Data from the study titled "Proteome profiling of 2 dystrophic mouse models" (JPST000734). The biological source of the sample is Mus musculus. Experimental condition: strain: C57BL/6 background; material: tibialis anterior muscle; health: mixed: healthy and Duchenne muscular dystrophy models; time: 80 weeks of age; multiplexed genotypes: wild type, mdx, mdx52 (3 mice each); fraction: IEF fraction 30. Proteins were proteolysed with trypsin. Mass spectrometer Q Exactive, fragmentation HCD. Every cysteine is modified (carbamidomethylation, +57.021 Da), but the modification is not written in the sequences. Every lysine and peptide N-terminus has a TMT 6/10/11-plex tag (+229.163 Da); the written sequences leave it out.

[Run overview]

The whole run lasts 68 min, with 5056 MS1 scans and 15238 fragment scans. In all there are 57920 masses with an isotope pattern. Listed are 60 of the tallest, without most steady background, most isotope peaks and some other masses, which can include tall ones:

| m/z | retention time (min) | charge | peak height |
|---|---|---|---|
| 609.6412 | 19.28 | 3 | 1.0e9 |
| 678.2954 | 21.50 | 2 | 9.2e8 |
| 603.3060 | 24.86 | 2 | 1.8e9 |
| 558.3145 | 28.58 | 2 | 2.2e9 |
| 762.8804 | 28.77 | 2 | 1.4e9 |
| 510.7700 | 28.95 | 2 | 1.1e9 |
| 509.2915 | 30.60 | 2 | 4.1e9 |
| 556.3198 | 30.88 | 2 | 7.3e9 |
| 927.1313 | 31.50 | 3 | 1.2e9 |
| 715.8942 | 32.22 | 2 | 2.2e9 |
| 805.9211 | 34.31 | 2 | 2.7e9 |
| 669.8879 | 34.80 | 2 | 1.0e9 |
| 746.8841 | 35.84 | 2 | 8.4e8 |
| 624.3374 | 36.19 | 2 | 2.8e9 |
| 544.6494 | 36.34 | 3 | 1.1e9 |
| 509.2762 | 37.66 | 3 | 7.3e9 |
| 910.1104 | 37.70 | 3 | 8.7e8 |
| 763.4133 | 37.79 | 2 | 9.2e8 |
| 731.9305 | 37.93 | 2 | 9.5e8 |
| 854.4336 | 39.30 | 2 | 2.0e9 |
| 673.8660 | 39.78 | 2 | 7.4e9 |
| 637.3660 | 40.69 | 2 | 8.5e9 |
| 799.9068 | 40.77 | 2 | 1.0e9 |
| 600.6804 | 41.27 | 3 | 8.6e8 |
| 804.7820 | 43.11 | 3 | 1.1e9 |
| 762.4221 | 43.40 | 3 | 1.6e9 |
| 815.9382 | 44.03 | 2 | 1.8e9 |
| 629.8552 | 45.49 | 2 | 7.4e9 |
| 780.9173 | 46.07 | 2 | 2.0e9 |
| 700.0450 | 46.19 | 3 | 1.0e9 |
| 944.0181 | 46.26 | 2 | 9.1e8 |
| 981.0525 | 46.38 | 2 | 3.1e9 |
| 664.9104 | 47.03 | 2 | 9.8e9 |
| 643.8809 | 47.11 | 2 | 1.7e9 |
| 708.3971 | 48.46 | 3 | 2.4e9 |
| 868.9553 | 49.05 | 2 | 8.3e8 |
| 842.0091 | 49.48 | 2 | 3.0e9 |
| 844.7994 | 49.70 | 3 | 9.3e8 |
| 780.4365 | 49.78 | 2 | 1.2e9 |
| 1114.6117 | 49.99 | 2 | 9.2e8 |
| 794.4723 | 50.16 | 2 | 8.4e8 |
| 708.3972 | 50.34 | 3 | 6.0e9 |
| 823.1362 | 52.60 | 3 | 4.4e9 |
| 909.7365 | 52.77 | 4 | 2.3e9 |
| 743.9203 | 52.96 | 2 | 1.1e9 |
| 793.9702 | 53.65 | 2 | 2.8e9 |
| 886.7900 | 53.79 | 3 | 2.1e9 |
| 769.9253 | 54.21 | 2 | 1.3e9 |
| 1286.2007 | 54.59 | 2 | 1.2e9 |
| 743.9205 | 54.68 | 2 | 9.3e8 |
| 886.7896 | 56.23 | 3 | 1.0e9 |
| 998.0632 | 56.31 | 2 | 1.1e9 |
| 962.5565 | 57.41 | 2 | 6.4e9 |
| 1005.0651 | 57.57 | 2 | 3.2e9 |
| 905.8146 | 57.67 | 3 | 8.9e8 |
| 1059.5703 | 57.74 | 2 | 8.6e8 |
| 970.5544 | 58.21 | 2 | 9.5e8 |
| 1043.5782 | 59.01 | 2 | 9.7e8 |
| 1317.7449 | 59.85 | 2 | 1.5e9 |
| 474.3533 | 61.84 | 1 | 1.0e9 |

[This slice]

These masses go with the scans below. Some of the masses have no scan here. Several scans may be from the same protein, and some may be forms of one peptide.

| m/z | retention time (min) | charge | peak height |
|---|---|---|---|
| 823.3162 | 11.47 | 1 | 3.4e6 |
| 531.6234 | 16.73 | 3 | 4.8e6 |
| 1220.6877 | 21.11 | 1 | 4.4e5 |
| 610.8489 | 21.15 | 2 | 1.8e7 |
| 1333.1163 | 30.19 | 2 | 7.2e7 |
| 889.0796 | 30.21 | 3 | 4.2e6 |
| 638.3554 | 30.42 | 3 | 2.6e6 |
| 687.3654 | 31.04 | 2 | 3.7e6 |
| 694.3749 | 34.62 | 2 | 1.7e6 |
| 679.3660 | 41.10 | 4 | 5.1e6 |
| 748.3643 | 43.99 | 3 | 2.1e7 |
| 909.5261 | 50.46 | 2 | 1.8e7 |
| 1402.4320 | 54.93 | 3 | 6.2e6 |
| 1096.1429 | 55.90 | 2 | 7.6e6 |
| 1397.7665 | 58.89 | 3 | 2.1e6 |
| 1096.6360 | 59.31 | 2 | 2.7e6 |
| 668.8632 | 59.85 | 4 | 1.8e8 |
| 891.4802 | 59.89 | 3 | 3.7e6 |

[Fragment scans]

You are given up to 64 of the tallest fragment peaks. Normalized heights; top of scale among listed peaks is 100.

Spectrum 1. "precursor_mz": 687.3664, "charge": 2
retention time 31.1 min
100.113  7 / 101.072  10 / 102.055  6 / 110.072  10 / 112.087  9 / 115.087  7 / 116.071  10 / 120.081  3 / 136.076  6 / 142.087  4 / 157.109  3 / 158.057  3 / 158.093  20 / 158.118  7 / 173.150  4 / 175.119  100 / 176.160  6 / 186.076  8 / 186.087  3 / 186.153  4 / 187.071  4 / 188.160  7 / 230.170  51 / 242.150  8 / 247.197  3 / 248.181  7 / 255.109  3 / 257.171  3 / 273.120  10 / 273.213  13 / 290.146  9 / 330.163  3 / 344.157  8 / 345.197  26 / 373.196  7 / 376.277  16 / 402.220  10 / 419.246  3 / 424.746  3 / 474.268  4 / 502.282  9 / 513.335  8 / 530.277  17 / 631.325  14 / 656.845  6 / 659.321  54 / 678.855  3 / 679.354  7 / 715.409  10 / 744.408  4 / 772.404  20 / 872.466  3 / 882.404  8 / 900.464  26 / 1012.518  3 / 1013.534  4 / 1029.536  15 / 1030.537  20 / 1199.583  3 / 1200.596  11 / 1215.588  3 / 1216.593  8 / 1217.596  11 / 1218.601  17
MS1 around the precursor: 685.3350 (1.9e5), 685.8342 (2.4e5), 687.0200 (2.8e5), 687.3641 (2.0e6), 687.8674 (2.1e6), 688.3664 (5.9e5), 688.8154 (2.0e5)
Proposed peptides:
* DGQELQIADR | confident, 99%
Protein: Titin (Ttn, A2ASS6)
Annotation:
100.113  7 unassigned / 101.072  10 imm(Q) / 102.055  6 imm(E) / 110.072  10 unassigned / 112.087  9 imm(R-NH3) / 115.087  7 unassigned / 116.071  10 unassigned / 120.081  3 unassigned / 136.076  6 unassigned / 142.087  4 unassigned / 157.109  3 y1-H2O+ / 158.057  3 unassigned / 158.093  20 y1-NH3+ / 158.118  7 unassigned / 173.150  4 unassigned / 175.119  100 y1+ / 176.160  6 unassigned / 186.076  8 unassigned / 186.087  3 internal GQ / 186.153  4 unassigned / 187.071  4 internal AD / 188.160  7 unassigned / 230.170  51 whole tag / 242.150  8 internal LQ / 247.197  3 unassigned / 248.181  7 unassigned / 255.109  3 unassigned / 257.171  3 unassigned / 273.120  10 y2-NH3+ / 273.213  13 unassigned / 290.146  9 y2+ / 330.163  3 unassigned / 344.157  8 y3-NH3+ / 345.197  26 b1+ / 373.196  7 unassigned / 376.277  16 unassigned / 402.220  10 b2+ / 419.246  3 unassigned / 424.746  3 unassigned / 474.268  4 y4+ / 502.282  9 a3+ / 513.335  8 unassigned / 530.277  17 b3+ / 631.325  14 a4+ / 656.845  6 unassigned / 659.321  54 b4+ / 678.855  3 prec-NH3++ / 679.354  7 unassigned / 715.409  10 y6+ / 744.408  4 a5+ / 772.404  20 b5+ / 872.466  3 a6+ / 882.404  8 unassigned / 900.464  26 b6+ / 1012.518  3 unassigned / 1013.534  4 unassigned / 1029.536  15 y9+ / 1030.537  20 unassigned / 1199.583  3 unassigned / 1200.596  11 unassigned / 1215.588  3 unassigned / 1216.593  8 unassigned / 1217.596  11 unassigned / 1218.601  17 unassigned

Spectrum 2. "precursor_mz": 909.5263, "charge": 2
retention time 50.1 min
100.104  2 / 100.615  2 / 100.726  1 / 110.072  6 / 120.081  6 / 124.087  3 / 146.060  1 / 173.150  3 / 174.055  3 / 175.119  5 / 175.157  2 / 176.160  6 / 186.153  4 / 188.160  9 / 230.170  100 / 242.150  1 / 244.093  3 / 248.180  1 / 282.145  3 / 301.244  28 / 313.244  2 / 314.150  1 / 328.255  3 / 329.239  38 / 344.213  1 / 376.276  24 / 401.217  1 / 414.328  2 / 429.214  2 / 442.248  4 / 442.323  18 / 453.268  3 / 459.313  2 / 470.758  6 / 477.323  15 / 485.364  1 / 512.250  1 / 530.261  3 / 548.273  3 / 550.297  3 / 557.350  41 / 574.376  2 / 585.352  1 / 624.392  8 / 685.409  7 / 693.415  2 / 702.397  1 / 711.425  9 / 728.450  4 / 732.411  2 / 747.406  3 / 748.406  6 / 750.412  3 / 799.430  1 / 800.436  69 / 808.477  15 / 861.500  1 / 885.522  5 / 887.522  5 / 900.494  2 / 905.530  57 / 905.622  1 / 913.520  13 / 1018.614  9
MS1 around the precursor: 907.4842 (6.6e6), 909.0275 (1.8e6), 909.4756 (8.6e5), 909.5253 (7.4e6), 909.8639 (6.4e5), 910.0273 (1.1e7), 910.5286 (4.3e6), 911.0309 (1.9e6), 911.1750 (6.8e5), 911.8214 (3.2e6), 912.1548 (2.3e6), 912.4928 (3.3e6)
Proposed peptides:
* VLDQDIPPSFTK | confident, 99%
Protein: Titin (Ttn, A2ASS6)
Annotation:
100.104  2 unassigned / 100.615  2 unassigned / 100.726  1 unassigned / 110.072  6 unassigned / 120.081  6 imm(F) / 124.087  3 unassigned / 146.060  1 unassigned / 173.150  3 unassigned / 174.055  3 unassigned / 175.119  5 unassigned / 175.157  2 unassigned / 176.160  6 unassigned / 186.153  4 unassigned / 188.160  9 unassigned / 230.170  100 whole tag / 242.150  1 unassigned / 244.093  3 internal DQ / 248.180  1 unassigned / 282.145  3 internal PPS / 301.244  28 a1+ / 313.244  2 unassigned / 314.150  1 unassigned / 328.255  3 unassigned / 329.239  38 b1+ / 344.213  1 unassigned / 376.276  24 y1+ / 401.217  1 unassigned / 414.328  2 a2+ / 429.214  2 internal PPSF / 442.248  4 unassigned / 442.323  18 b2+ / 453.268  3 y6++ / 459.313  2 y2-H2O+ / 470.758  6 unassigned / 477.323  15 y2+ / 485.364  1 unassigned / 512.250  1 unassigned / 530.261  3 internal PPSFT / 548.273  3 unassigned / 550.297  3 unassigned / 557.350  41 b3+ / 574.376  2 unassigned / 585.352  1 unassigned / 624.392  8 y3+ / 685.409  7 b4+ / 693.415  2 y4-H2O+ / 702.397  1 unassigned / 711.425  9 y4+ / 728.450  4 unassigned / 732.411  2 unassigned / 747.406  3 unassigned / 748.406  6 unassigned / 750.412  3 unassigned / 799.430  1 unassigned / 800.436  69 b5+ / 808.477  15 y5+ / 861.500  1 unassigned / 885.522  5 a6+ / 887.522  5 y6-H2O+ / 900.494  2 unassigned / 905.530  57 y6+ / 905.622  1 unassigned / 913.520  13 b6+ / 1018.614  9 y7+

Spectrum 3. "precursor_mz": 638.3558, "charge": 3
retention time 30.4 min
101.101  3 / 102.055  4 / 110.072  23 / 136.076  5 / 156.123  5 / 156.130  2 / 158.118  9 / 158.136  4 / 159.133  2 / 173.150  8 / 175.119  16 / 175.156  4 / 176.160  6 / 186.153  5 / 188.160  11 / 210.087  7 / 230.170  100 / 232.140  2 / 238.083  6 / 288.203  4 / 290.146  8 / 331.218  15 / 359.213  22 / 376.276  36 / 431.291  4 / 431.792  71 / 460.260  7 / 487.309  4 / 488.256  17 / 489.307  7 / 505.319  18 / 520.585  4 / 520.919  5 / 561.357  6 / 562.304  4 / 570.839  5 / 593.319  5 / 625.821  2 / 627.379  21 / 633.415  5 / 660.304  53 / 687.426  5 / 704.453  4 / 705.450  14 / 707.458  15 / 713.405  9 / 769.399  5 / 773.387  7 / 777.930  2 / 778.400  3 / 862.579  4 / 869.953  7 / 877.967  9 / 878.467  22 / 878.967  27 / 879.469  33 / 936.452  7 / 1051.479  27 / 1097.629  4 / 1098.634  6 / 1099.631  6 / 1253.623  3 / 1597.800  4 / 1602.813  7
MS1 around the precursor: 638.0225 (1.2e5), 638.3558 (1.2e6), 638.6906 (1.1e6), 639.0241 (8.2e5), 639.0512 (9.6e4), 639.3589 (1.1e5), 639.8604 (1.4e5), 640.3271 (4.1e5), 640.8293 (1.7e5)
Proposed peptides:
* EEGDLYDKEK | confident, 99%
Protein: Titin (Ttn, A2ASS6)
Annotation:
101.101  3 unassigned / 102.055  4 imm(E) / 110.072  23 unassigned / 136.076  5 imm(Y) / 156.123  5 unassigned / 156.130  2 unassigned / 158.118  9 unassigned / 158.136  4 unassigned / 159.133  2 unassigned / 173.150  8 unassigned / 175.119  16 unassigned / 175.156  4 unassigned / 176.160  6 unassigned / 186.153  5 unassigned / 188.160  11 unassigned / 210.087  7 unassigned / 230.170  100 whole tag / 232.140  2 unassigned / 238.083  6 unassigned / 288.203  4 unassigned / 290.146  8 unassigned / 331.218  15 a1+ / 359.213  22 b1+ / 376.276  36 y1+ / 431.291  4 unassigned / 431.792  71 y3++ / 460.260  7 a2+ / 487.309  4 y2-H2O+ / 488.256  17 b2+ / 489.307  7 y4++ / 505.319  18 y2+ / 520.585  4 unassigned / 520.919  5 unassigned / 561.357  6 unassigned / 562.304  4 unassigned / 570.839  5 y5++ / 593.319  5 unassigned / 625.821  2 unassigned / 627.379  21 y6++ / 633.415  5 unassigned / 660.304  53 b4+ / 687.426  5 unassigned / 704.453  4 unassigned / 705.450  14 unassigned / 707.458  15 unassigned / 713.405  9 y8++ / 769.399  5 b9++ / 773.387  7 b5+ / 777.930  2 y9++ / 778.400  3 unassigned / 862.579  4 y3+ / 869.953  7 unassigned / 877.967  9 unassigned / 878.467  22 unassigned / 878.967  27 unassigned / 879.469  33 unassigned / 936.452  7 b6+ / 1051.479  27 b7+ / 1097.629  4 unassigned / 1098.634  6 unassigned / 1099.631  6 unassigned / 1253.623  3 unassigned / 1597.800  4 unassigned / 1602.813  7 unassigned

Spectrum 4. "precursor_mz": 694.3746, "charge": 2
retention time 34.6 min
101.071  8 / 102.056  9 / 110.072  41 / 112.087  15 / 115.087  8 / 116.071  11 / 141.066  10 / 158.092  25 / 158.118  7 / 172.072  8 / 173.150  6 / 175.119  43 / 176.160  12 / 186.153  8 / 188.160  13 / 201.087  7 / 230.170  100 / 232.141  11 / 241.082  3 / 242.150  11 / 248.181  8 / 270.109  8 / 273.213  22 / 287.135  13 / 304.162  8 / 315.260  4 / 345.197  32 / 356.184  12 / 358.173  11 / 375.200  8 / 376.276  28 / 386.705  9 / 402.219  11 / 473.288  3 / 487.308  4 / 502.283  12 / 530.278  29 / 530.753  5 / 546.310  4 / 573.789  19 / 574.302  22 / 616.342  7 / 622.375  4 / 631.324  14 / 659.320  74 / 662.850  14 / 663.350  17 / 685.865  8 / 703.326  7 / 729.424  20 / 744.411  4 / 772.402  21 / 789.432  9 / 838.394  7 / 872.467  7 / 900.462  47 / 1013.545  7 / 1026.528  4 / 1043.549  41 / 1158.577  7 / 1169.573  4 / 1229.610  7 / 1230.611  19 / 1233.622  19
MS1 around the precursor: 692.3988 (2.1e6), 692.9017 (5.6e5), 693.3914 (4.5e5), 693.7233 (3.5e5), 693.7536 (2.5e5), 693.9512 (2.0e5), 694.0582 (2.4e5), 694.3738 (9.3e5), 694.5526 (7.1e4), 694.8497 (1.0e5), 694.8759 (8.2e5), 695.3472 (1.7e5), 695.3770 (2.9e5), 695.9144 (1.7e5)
Proposed peptides: none found

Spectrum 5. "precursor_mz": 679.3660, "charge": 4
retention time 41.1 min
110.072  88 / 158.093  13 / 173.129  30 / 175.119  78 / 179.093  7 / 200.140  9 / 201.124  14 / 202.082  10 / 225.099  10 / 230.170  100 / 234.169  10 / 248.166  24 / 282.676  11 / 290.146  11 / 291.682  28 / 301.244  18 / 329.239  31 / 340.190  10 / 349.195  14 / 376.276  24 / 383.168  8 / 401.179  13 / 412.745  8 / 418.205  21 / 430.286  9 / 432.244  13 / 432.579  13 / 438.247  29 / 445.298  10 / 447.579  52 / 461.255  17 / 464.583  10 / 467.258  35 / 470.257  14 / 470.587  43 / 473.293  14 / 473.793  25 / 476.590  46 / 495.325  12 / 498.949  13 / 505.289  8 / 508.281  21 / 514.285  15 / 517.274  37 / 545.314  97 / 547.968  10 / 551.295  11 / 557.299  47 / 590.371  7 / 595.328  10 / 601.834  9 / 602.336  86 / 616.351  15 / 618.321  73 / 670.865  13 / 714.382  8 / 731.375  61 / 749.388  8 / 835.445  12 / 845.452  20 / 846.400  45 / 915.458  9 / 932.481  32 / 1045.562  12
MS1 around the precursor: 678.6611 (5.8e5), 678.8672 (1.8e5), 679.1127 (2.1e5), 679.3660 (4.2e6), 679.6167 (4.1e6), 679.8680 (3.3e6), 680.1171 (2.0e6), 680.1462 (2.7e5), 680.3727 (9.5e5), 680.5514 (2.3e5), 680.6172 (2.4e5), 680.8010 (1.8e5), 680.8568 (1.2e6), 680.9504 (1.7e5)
Proposed peptides:
* VTDADN[Deamidated]KHSLELSNLTVQDR | confident, 99%
Protein: Titin (Ttn, A2ASS6)
Annotation:
110.072  88 imm(H) / 158.093  13 y1-NH3+ / 173.129  30 internal SL-CO / 175.119  78 y1+ / 179.093  7 unassigned / 200.140  9 unassigned / 201.124  14 internal SL / 202.082  10 internal SN / 225.099  10 internal HS / 230.170  100 whole tag / 234.169  10 unassigned / 248.166  24 unassigned / 282.676  11 unassigned / 290.146  11 y2+ / 291.682  28 unassigned / 301.244  18 a1+ / 329.239  31 b1+ / 340.190  10 unassigned / 349.195  14 unassigned / 376.276  24 unassigned / 383.168  8 unassigned / 401.179  13 y3-NH3+ / 412.745  8 unassigned / 418.205  21 y3+ / 430.286  9 b2+ / 432.244  13 unassigned / 432.579  13 unassigned / 438.247  29 unassigned / 445.298  10 internal N[Deamidated]K-CO / 447.579  52 b8+++ / 461.255  17 unassigned / 464.583  10 unassigned / 467.258  35 unassigned / 470.257  14 unassigned / 470.587  43 unassigned / 473.293  14 internal N[Deamidated]K / 473.793  25 unassigned / 476.590  46 b9+++ / 495.325  12 internal KH / 498.949  13 unassigned / 505.289  8 unassigned / 508.281  21 unassigned / 514.285  15 b10+++ / 517.274  37 y4+ / 545.314  97 b3+ / 547.968  10 unassigned / 551.295  11 unassigned / 557.299  47 b11+++ / 590.371  7 unassigned / 595.328  10 unassigned / 601.834  9 unassigned / 602.336  86 b7++ / 616.351  15 b4+ / 618.321  73 y5+ / 670.865  13 b8++ / 714.382  8 b9++ / 731.375  61 b5+ / 749.388  8 unassigned / 835.445  12 b11++ / 845.452  20 y7+ / 846.400  45 b6+ / 915.458  9 y8-NH3+ / 932.481  32 y8+ / 1045.562  12 y9+

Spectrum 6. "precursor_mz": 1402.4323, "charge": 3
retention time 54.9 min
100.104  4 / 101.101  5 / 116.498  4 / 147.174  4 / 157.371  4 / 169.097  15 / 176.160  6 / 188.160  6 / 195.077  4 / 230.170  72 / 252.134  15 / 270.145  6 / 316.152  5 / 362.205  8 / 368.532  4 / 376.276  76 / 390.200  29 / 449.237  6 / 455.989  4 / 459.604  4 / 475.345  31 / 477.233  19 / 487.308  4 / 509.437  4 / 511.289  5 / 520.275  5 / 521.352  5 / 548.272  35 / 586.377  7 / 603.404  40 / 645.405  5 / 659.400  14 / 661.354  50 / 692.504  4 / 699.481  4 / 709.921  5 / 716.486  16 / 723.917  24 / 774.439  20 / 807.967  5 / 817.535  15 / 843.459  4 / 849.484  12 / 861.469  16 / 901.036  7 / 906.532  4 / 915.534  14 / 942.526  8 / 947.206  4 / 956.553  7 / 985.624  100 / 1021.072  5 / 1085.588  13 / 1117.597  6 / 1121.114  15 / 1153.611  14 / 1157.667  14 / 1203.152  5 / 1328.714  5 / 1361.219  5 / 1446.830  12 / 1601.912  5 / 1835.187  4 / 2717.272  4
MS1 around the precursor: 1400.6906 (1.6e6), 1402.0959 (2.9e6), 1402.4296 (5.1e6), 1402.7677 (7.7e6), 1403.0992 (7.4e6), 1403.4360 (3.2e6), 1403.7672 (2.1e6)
Proposed peptides:
* CSALLSVKEPATIM[Oxidation]EEAVSIDVTQGDPATLQVK picked at isotope +1 | confident, 98%
Protein: Titin (Ttn, A2ASS6)
Annotation:
100.104  4 unassigned / 101.101  5 unassigned / 116.498  4 unassigned / 147.174  4 unassigned / 157.371  4 unassigned / 169.097  15 internal PA / 176.160  6 unassigned / 188.160  6 unassigned / 195.077  4 unassigned / 230.170  72 whole tag / 252.134  15 internal PAT-H2O / 270.145  6 internal PAT / 316.152  5 internal SID / 362.205  8 a1+ / 368.532  4 unassigned / 376.276  76 y1+ / 390.200  29 b1+ / 449.237  6 a2+ / 455.989  4 unassigned / 459.604  4 unassigned / 475.345  31 y2+ / 477.233  19 b2+ / 487.308  4 internal KE / 509.437  4 unassigned / 511.289  5 internal PATLQ / 520.275  5 a3+ / 521.352  5 unassigned / 548.272  35 b3+ / 586.377  7 y3-NH3+ / 603.404  40 y3+ / 645.405  5 unassigned / 659.400  14 b8++ / 661.354  50 b4+ / 692.504  4 unassigned / 699.481  4 unassigned / 709.921  5 unassigned / 716.486  16 y4+ / 723.917  24 b9++ / 774.439  20 b5+ / 807.967  5 b11++ / 817.535  15 y5+ / 843.459  4 b6-H2O+ / 849.484  12 b12-H2O++ / 861.469  16 b6+ / 901.036  7 unassigned / 906.532  4 unassigned / 915.534  14 unassigned / 942.526  8 b7-H2O+ / 947.206  4 unassigned / 956.553  7 unassigned / 985.624  100 y7+ / 1021.072  5 unassigned / 1085.588  13 unassigned / 1117.597  6 b16++ / 1121.114  15 unassigned / 1153.611  14 unassigned / 1157.667  14 y9+ / 1203.152  5 unassigned / 1328.714  5 unassigned / 1361.219  5 unassigned / 1446.830  12 b9+ / 1601.912  5 unassigned / 1835.187  4 unassigned / 2717.272  4 unassigned

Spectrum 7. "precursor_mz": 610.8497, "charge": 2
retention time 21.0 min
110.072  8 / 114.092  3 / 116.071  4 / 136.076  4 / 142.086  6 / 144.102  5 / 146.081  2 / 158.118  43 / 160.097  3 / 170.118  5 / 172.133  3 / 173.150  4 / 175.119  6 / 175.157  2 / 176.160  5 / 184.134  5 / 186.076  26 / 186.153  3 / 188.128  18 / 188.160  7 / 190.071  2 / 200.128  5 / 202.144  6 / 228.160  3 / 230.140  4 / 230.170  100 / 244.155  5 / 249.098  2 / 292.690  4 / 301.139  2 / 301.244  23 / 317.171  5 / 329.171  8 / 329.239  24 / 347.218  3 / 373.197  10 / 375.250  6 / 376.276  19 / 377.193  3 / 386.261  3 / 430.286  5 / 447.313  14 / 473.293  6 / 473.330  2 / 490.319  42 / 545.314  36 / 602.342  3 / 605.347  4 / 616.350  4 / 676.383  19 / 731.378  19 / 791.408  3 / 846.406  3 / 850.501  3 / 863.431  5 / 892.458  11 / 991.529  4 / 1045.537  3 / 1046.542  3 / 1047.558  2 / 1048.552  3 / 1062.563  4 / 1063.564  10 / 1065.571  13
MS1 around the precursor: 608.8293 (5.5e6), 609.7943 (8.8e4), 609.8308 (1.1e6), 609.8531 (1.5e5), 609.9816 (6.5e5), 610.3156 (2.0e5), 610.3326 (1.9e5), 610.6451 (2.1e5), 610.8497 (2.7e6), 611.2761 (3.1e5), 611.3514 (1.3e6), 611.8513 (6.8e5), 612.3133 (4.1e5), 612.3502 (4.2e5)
Relative to scan 5, the neutral mass is about 1493.75 Da lighter. Shared peaks include scan 5's b1+, b2+, b3+, b4+ and b5+.
Proposed peptides:
* VTDADNK | confident, 99%
Protein: Titin (Ttn, A2ASS6)
Annotation:
110.072  8 unassigned / 114.092  3 unassigned / 116.071  4 unassigned / 136.076  4 unassigned / 142.086  6 unassigned / 144.102  5 unassigned / 146.081  2 unassigned / 158.118  43 unassigned / 160.097  3 unassigned / 170.118  5 unassigned / 172.133  3 unassigned / 173.150  4 unassigned / 175.119  6 unassigned / 175.157  2 unassigned / 176.160  5 unassigned / 184.134  5 unassigned / 186.076  26 unassigned / 186.153  3 unassigned / 188.128  18 unassigned / 188.160  7 unassigned / 190.071  2 unassigned / 200.128  5 unassigned / 202.144  6 unassigned / 228.160  3 unassigned / 230.140  4 unassigned / 230.170  100 whole tag / 244.155  5 unassigned / 249.098  2 unassigned / 292.690  4 unassigned / 301.139  2 unassigned / 301.244  23 a1+ / 317.171  5 unassigned / 329.171  8 unassigned / 329.239  24 b1+ / 347.218  3 unassigned / 373.197  10 unassigned / 375.250  6 unassigned / 376.276  19 y1+ / 377.193  3 unassigned / 386.261  3 unassigned / 430.286  5 b2+ / 447.313  14 unassigned / 473.293  6 y2-NH3+ / 473.330  2 unassigned / 490.319  42 y2+ / 545.314  36 b3+ / 602.342  3 unassigned / 605.347  4 y3+ / 616.350  4 b4+ / 676.383  19 y4+ / 731.378  19 b5+ / 791.408  3 y5+ / 846.406  3 unassigned / 850.501  3 unassigned / 863.431  5 unassigned / 892.458  11 y6+ / 991.529  4 unassigned / 1045.537  3 unassigned / 1046.542  3 unassigned / 1047.558  2 unassigned / 1048.552  3 unassigned / 1062.563  4 unassigned / 1063.564  10 unassigned / 1065.571  13 unassigned

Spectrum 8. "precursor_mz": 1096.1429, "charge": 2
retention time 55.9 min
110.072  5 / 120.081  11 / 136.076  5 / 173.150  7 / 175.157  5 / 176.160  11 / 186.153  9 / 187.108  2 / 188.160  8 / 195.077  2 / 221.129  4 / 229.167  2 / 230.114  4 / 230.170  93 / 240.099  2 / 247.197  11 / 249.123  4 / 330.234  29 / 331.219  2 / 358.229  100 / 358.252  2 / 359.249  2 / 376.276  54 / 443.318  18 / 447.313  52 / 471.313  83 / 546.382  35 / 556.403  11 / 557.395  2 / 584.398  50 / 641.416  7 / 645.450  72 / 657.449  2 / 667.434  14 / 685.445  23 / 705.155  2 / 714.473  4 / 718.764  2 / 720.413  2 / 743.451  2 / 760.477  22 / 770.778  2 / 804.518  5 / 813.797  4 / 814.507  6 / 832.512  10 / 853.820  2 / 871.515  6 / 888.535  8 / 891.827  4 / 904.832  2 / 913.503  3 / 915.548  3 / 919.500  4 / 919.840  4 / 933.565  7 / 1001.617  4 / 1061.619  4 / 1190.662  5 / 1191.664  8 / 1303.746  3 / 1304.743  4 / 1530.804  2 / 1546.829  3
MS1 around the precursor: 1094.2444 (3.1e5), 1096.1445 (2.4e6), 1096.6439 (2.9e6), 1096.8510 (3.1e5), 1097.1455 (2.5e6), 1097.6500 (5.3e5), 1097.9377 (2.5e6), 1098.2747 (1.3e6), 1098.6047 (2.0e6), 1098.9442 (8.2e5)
Proposed peptides:
* QLITFTQELQDVVAK | confident, 99%
Protein: Titin (Ttn, A2ASS6)
Annotation:
110.072  5 unassigned / 120.081  11 imm(F) / 136.076  5 unassigned / 173.150  7 unassigned / 175.157  5 unassigned / 176.160  11 unassigned / 186.153  9 unassigned / 187.108  2 unassigned / 188.160  8 unassigned / 195.077  2 unassigned / 221.129  4 internal TF-CO / 229.167  2 unassigned / 230.114  4 internal TQ / 230.170  93 whole tag / 240.099  2 unassigned / 247.197  11 unassigned / 249.123  4 internal TF / 330.234  29 a1+ / 331.219  2 unassigned / 358.229  100 b1+ / 358.252  2 unassigned / 359.249  2 y1-NH3+ / 376.276  54 y1+ / 443.318  18 a2+ / 447.313  52 y2+ / 471.313  83 b2+ / 546.382  35 y3+ / 556.403  11 a3+ / 557.395  2 unassigned / 584.398  50 b3+ / 641.416  7 unassigned / 645.450  72 y4+ / 657.449  2 a4+ / 667.434  14 b4-H2O+ / 685.445  23 b4+ / 705.155  2 unassigned / 714.473  4 unassigned / 718.764  2 unassigned / 720.413  2 unassigned / 743.451  2 y5-NH3+ / 760.477  22 y5+ / 770.778  2 unassigned / 804.518  5 a5+ / 813.797  4 unassigned / 814.507  6 b5-H2O+ / 832.512  10 b5+ / 853.820  2 unassigned / 871.515  6 y6-NH3+ / 888.535  8 y6+ / 891.827  4 unassigned / 904.832  2 unassigned / 913.503  3 unassigned / 915.548  3 b6-H2O+ / 919.500  4 unassigned / 919.840  4 unassigned / 933.565  7 b6+ / 1001.617  4 y7+ / 1061.619  4 b7+ / 1190.662  5 b8+ / 1191.664  8 unassigned / 1303.746  3 b9+ / 1304.743  4 b9+ isotope / 1530.804  2 unassigned / 1546.829  3 b11+

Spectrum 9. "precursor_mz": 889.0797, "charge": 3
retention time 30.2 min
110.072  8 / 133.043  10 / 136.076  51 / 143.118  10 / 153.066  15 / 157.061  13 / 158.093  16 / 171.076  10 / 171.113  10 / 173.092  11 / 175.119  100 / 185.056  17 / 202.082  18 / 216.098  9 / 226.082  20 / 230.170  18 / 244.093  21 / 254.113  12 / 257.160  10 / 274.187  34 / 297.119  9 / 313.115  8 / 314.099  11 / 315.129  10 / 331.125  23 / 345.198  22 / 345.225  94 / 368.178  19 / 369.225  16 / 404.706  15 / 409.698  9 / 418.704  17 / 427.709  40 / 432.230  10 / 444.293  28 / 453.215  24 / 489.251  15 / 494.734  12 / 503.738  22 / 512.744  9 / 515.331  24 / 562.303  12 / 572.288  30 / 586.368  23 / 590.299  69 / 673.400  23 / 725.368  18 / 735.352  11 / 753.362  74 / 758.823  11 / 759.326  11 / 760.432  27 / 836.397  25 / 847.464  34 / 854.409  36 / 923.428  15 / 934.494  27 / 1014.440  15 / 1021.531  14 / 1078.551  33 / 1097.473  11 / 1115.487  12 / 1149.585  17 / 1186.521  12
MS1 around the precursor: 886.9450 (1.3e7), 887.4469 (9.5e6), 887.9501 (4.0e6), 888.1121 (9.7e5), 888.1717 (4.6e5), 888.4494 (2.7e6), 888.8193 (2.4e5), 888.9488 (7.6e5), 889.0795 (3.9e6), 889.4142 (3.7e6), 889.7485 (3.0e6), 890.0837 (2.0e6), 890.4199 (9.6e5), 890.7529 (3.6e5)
Proposed peptides:
* DSGTYTCTASNEAGSSSSSAAVAVR | confident, 99%
Protein: Titin (Ttn, A2ASS6)
Annotation:
110.072  8 unassigned / 133.043  10 imm(C(cam)) / 136.076  51 imm(Y) / 143.118  10 internal AV-CO / 153.066  15 unassigned / 157.061  13 unassigned / 158.093  16 y1-NH3+ / 171.076  10 unassigned / 171.113  10 internal AV / 173.092  11 internal TA / 175.119  100 y1+ / 185.056  17 unassigned / 202.082  18 internal SN / 216.098  9 internal AGS / 226.082  20 internal NE-H2O / 230.170  18 whole tag / 244.093  21 internal NE / 254.113  12 unassigned / 257.160  10 y2-NH3+ / 274.187  34 y2+ / 297.119  9 internal NEA-H2O / 313.115  8 internal SNE-H2O / 314.099  11 unassigned / 315.129  10 internal NEA / 331.125  23 internal SNE / 345.198  22 b1+ / 345.225  94 y3+ / 368.178  19 unassigned / 369.225  16 unassigned / 404.706  15 unassigned / 409.698  9 unassigned / 418.704  17 unassigned / 427.709  40 unassigned / 432.230  10 b2+ / 444.293  28 y4+ / 453.215  24 unassigned / 489.251  15 b3+ / 494.734  12 unassigned / 503.738  22 unassigned / 512.744  9 unassigned / 515.331  24 y5+ / 562.303  12 a4+ / 572.288  30 b4-H2O+ / 586.368  23 y6+ / 590.299  69 b4+ / 673.400  23 y7+ / 725.368  18 a5+ / 735.352  11 b5-H2O+ / 753.362  74 b5+ / 758.823  11 unassigned / 759.326  11 unassigned / 760.432  27 y8+ / 836.397  25 b6-H2O+ / 847.464  34 y9+ / 854.409  36 b6+ / 923.428  15 unassigned / 934.494  27 y10+ / 1014.440  15 b7+ / 1021.531  14 y11+ / 1078.551  33 y12+ / 1097.473  11 b8-H2O+ / 1115.487  12 b8+ / 1149.585  17 y13+ / 1186.521  12 b9+

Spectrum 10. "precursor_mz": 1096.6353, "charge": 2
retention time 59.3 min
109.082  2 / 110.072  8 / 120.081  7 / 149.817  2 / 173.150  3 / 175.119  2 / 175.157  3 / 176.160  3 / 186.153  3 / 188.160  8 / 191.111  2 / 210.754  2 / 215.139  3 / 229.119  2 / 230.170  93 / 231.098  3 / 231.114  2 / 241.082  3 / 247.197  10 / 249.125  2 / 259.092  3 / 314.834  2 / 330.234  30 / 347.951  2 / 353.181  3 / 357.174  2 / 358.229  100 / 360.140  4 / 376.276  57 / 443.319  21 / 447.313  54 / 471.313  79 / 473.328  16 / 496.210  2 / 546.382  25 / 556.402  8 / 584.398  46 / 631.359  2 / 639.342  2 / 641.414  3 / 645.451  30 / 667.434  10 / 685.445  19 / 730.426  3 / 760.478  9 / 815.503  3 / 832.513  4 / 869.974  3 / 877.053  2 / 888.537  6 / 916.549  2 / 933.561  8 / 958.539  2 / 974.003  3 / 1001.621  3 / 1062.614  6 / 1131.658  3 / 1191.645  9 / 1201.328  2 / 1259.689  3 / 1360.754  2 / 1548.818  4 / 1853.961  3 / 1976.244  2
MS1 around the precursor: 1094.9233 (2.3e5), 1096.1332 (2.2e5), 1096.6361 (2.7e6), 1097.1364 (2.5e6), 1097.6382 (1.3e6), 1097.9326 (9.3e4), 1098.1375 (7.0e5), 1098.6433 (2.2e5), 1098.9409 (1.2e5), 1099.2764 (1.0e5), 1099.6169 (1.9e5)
Against scan 8, this peptide measures about 0.98 Da heavier. The peaks in common include scan 8's b6+, y1+, y2+, y3+, y4+, y5+, y6+ and y7+. Shifted by that mass: scan 8's b7+ to 1062.614, b8+ to 1191.645.
Proposed peptides:
* QLITFTQ[Deamidated]ELQDVVAK | confident, 98%
Protein: Titin (Ttn, A2ASS6)
Annotation:
109.082  2 unassigned / 110.072  8 unassigned / 120.081  7 imm(F) / 149.817  2 unassigned / 173.150  3 unassigned / 175.119  2 unassigned / 175.157  3 unassigned / 176.160  3 unassigned / 186.153  3 unassigned / 188.160  8 unassigned / 191.111  2 unassigned / 210.754  2 unassigned / 215.139  3 internal IT / 229.119  2 unassigned / 230.170  93 whole tag / 231.098  3 internal TQ[Deamidated] / 231.114  2 internal TF-H2O / 241.082  3 internal Q[Deamidated]E-H2O / 247.197  10 unassigned / 249.125  2 internal TF / 259.092  3 internal Q[Deamidated]E / 314.834  2 unassigned / 330.234  30 a1+ / 347.951  2 unassigned / 353.181  3 unassigned / 357.174  2 unassigned / 358.229  100 b1+ / 360.140  4 internal TQ[Deamidated]E / 376.276  57 y1+ / 443.319  21 a2+ / 447.313  54 y2+ / 471.313  79 b2+ / 473.328  16 unassigned / 496.210  2 unassigned / 546.382  25 y3+ / 556.402  8 a3+ / 584.398  46 b3+ / 631.359  2 unassigned / 639.342  2 unassigned / 641.414  3 unassigned / 645.451  30 y4+ / 667.434  10 b4-H2O+ / 685.445  19 b4+ / 730.426  3 unassigned / 760.478  9 y5+ / 815.503  3 unassigned / 832.513  4 b5+ / 869.974  3 unassigned / 877.053  2 unassigned / 888.537  6 y6+ / 916.549  2 unassigned / 933.561  8 b6+ / 958.539  2 unassigned / 974.003  3 unassigned / 1001.621  3 y7+ / 1062.614  6 b7+ / 1131.658  3 unassigned / 1191.645  9 b8+ / 1201.328  2 unassigned / 1259.689  3 unassigned / 1360.754  2 y10+ / 1548.818  4 unassigned / 1853.961  3 unassigned / 1976.244  2 unassigned

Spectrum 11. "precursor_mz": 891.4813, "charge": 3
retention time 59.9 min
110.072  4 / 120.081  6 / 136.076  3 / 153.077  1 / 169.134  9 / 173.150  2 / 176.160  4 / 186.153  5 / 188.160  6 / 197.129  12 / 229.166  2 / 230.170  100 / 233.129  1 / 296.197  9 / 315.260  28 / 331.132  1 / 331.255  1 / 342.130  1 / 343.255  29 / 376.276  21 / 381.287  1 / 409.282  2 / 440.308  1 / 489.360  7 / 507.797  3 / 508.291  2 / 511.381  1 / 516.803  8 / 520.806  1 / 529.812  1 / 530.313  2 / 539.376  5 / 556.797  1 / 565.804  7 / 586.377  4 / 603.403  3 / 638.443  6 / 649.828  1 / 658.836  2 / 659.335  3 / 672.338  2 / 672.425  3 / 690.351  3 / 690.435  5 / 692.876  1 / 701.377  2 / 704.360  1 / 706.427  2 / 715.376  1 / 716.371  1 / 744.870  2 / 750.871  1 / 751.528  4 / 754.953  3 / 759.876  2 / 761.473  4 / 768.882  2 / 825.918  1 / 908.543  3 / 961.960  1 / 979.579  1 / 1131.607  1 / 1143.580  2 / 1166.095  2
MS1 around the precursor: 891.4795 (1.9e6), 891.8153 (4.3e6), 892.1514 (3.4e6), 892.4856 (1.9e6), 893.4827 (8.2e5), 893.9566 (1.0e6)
Proposed peptides:
* IPVVLPEDEGIYTAFASNIK and a calcium ion in place of two protons (+37.947 Da), position not fixed by the fragments | probable, 90%
Protein: Titin (Ttn, A2ASS6)
Annotation:
110.072  4 unassigned / 120.081  6 imm(F) / 136.076  3 imm(Y) / 153.077  1 unassigned / 169.134  9 unassigned / 173.150  2 unassigned / 176.160  4 unassigned / 186.153  5 unassigned / 188.160  6 unassigned / 197.129  12 unassigned / 229.166  2 unassigned / 230.170  100 whole tag / 233.129  1 unassigned / 296.197  9 internal PVV / 315.260  28 a1+ / 331.132  1 unassigned / 331.255  1 unassigned / 342.130  1 unassigned / 343.255  29 b1+ / 376.276  21 y1+ / 381.287  1 unassigned / 409.282  2 internal PVVL / 440.308  1 b2+ / 489.360  7 y2+ / 507.797  3 unassigned / 508.291  2 unassigned / 511.381  1 a3+ / 516.803  8 unassigned / 520.806  1 unassigned / 529.812  1 unassigned / 530.313  2 unassigned / 539.376  5 b3+ / 556.797  1 unassigned / 565.804  7 unassigned / 586.377  4 y3-NH3+ / 603.403  3 y3+ / 638.443  6 b4+ / 649.828  1 unassigned / 658.836  2 unassigned / 659.335  3 unassigned / 672.338  2 unassigned / 672.425  3 y4-H2O+ / 690.351  3 unassigned / 690.435  5 y4+ / 692.876  1 unassigned / 701.377  2 unassigned / 704.360  1 unassigned / 706.427  2 unassigned / 715.376  1 unassigned / 716.371  1 unassigned / 744.870  2 unassigned / 750.871  1 unassigned / 751.528  4 b5+ / 754.953  3 unassigned / 759.876  2 unassigned / 761.473  4 y5+ / 768.882  2 unassigned / 825.918  1 unassigned / 908.543  3 y6+ / 961.960  1 unassigned / 979.579  1 y7+ / 1131.607  1 unassigned / 1143.580  2 unassigned / 1166.095  2 unassigned

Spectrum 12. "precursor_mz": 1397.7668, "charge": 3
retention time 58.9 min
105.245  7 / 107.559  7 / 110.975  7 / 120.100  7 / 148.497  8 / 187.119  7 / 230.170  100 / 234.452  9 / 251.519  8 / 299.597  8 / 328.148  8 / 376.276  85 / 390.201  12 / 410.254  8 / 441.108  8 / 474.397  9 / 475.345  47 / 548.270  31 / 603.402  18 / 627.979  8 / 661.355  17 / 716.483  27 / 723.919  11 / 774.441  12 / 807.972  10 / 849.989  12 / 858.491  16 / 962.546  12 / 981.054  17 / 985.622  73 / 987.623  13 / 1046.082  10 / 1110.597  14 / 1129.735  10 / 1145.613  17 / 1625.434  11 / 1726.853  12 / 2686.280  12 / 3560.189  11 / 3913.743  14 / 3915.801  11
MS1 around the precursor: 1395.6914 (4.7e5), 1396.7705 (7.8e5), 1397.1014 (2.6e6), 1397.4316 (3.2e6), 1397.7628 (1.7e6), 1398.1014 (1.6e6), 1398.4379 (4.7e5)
Proposed peptides:
* CSALLSVKEPATIMEEAVSIDVTQGDPATLQVK picked at isotope +3 | probable, 85%
Protein: Titin (Ttn, A2ASS6)
Annotation:
105.245  7 unassigned / 107.559  7 unassigned / 110.975  7 unassigned / 120.100  7 unassigned / 148.497  8 unassigned / 187.119  7 unassigned / 230.170  100 whole tag / 234.452  9 unassigned / 251.519  8 unassigned / 299.597  8 unassigned / 328.148  8 unassigned / 376.276  85 y1+ / 390.201  12 b1+ / 410.254  8 unassigned / 441.108  8 unassigned / 474.397  9 unassigned / 475.345  47 y2+ / 548.270  31 b3+ / 603.402  18 y3+ / 627.979  8 unassigned / 661.355  17 b4+ / 716.483  27 y4+ / 723.919  11 b9++ / 774.441  12 b5+ / 807.972  10 b11++ / 849.989  12 unassigned / 858.491  16 b12++ / 962.546  12 unassigned / 981.054  17 unassigned / 985.622  73 y7+ / 987.623  13 unassigned / 1046.082  10 unassigned / 1110.597  14 unassigned / 1129.735  10 unassigned / 1145.613  17 unassigned / 1625.434  11 unassigned / 1726.853  12 unassigned / 2686.280  12 unassigned / 3560.189  11 unassigned / 3913.743  14 unassigned / 3915.801  11 unassigned

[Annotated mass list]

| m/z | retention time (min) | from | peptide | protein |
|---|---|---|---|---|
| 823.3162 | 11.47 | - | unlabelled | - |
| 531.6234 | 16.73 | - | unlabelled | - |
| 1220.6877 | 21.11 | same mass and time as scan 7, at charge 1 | VTDADNK | Ttn |
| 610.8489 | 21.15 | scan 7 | VTDADNK | Ttn |
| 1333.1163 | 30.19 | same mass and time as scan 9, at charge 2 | DSGTYTCTASNEAGSSSSSAAVAVR | Ttn |
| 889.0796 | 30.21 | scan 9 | DSGTYTCTASNEAGSSSSSAAVAVR | Ttn |
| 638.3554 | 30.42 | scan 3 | EEGDLYDKEK | Ttn |
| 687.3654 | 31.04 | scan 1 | DGQELQIADR | Ttn |
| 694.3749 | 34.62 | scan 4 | unlabelled | - |
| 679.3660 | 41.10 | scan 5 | VTDADN[Deamidated]KHSLELSNLTVQDR | Ttn |
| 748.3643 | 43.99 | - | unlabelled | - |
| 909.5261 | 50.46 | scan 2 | VLDQDIPPSFTK | Ttn |
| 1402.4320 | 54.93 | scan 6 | CSALLSVKEPATIM[Oxidation]EEAVSIDVTQGDPATLQVK picked at isotope +1 | Ttn |
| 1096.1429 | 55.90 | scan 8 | QLITFTQELQDVVAK | Ttn |
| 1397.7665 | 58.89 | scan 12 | CSALLSVKEPATIMEEAVSIDVTQGDPATLQVK picked at isotope +3 | Ttn |
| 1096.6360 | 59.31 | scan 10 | QLITFTQ[Deamidated]ELQDVVAK | Ttn |
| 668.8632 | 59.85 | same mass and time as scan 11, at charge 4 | IPVVLPEDEGIYTAFASNIK and a calcium ion in place of two protons (+37.947 Da), position not fixed by the fragments | Ttn |
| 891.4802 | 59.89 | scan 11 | IPVVLPEDEGIYTAFASNIK and a calcium ion in place of two protons (+37.947 Da), position not fixed by the fragments | Ttn |

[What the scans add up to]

- Scans 1, 2, 3, 5, 6, 7, 8, 9, 10, 11 and 12: 9 peptides of Titin (Ttn, A2ASS6). These scans cover residues 1353-1372, 1696-1705, 2178-2192, 3099-3108, 4487-4506, 4598-4622, 5457-5489 and 6118-6129 of its 35213 residues.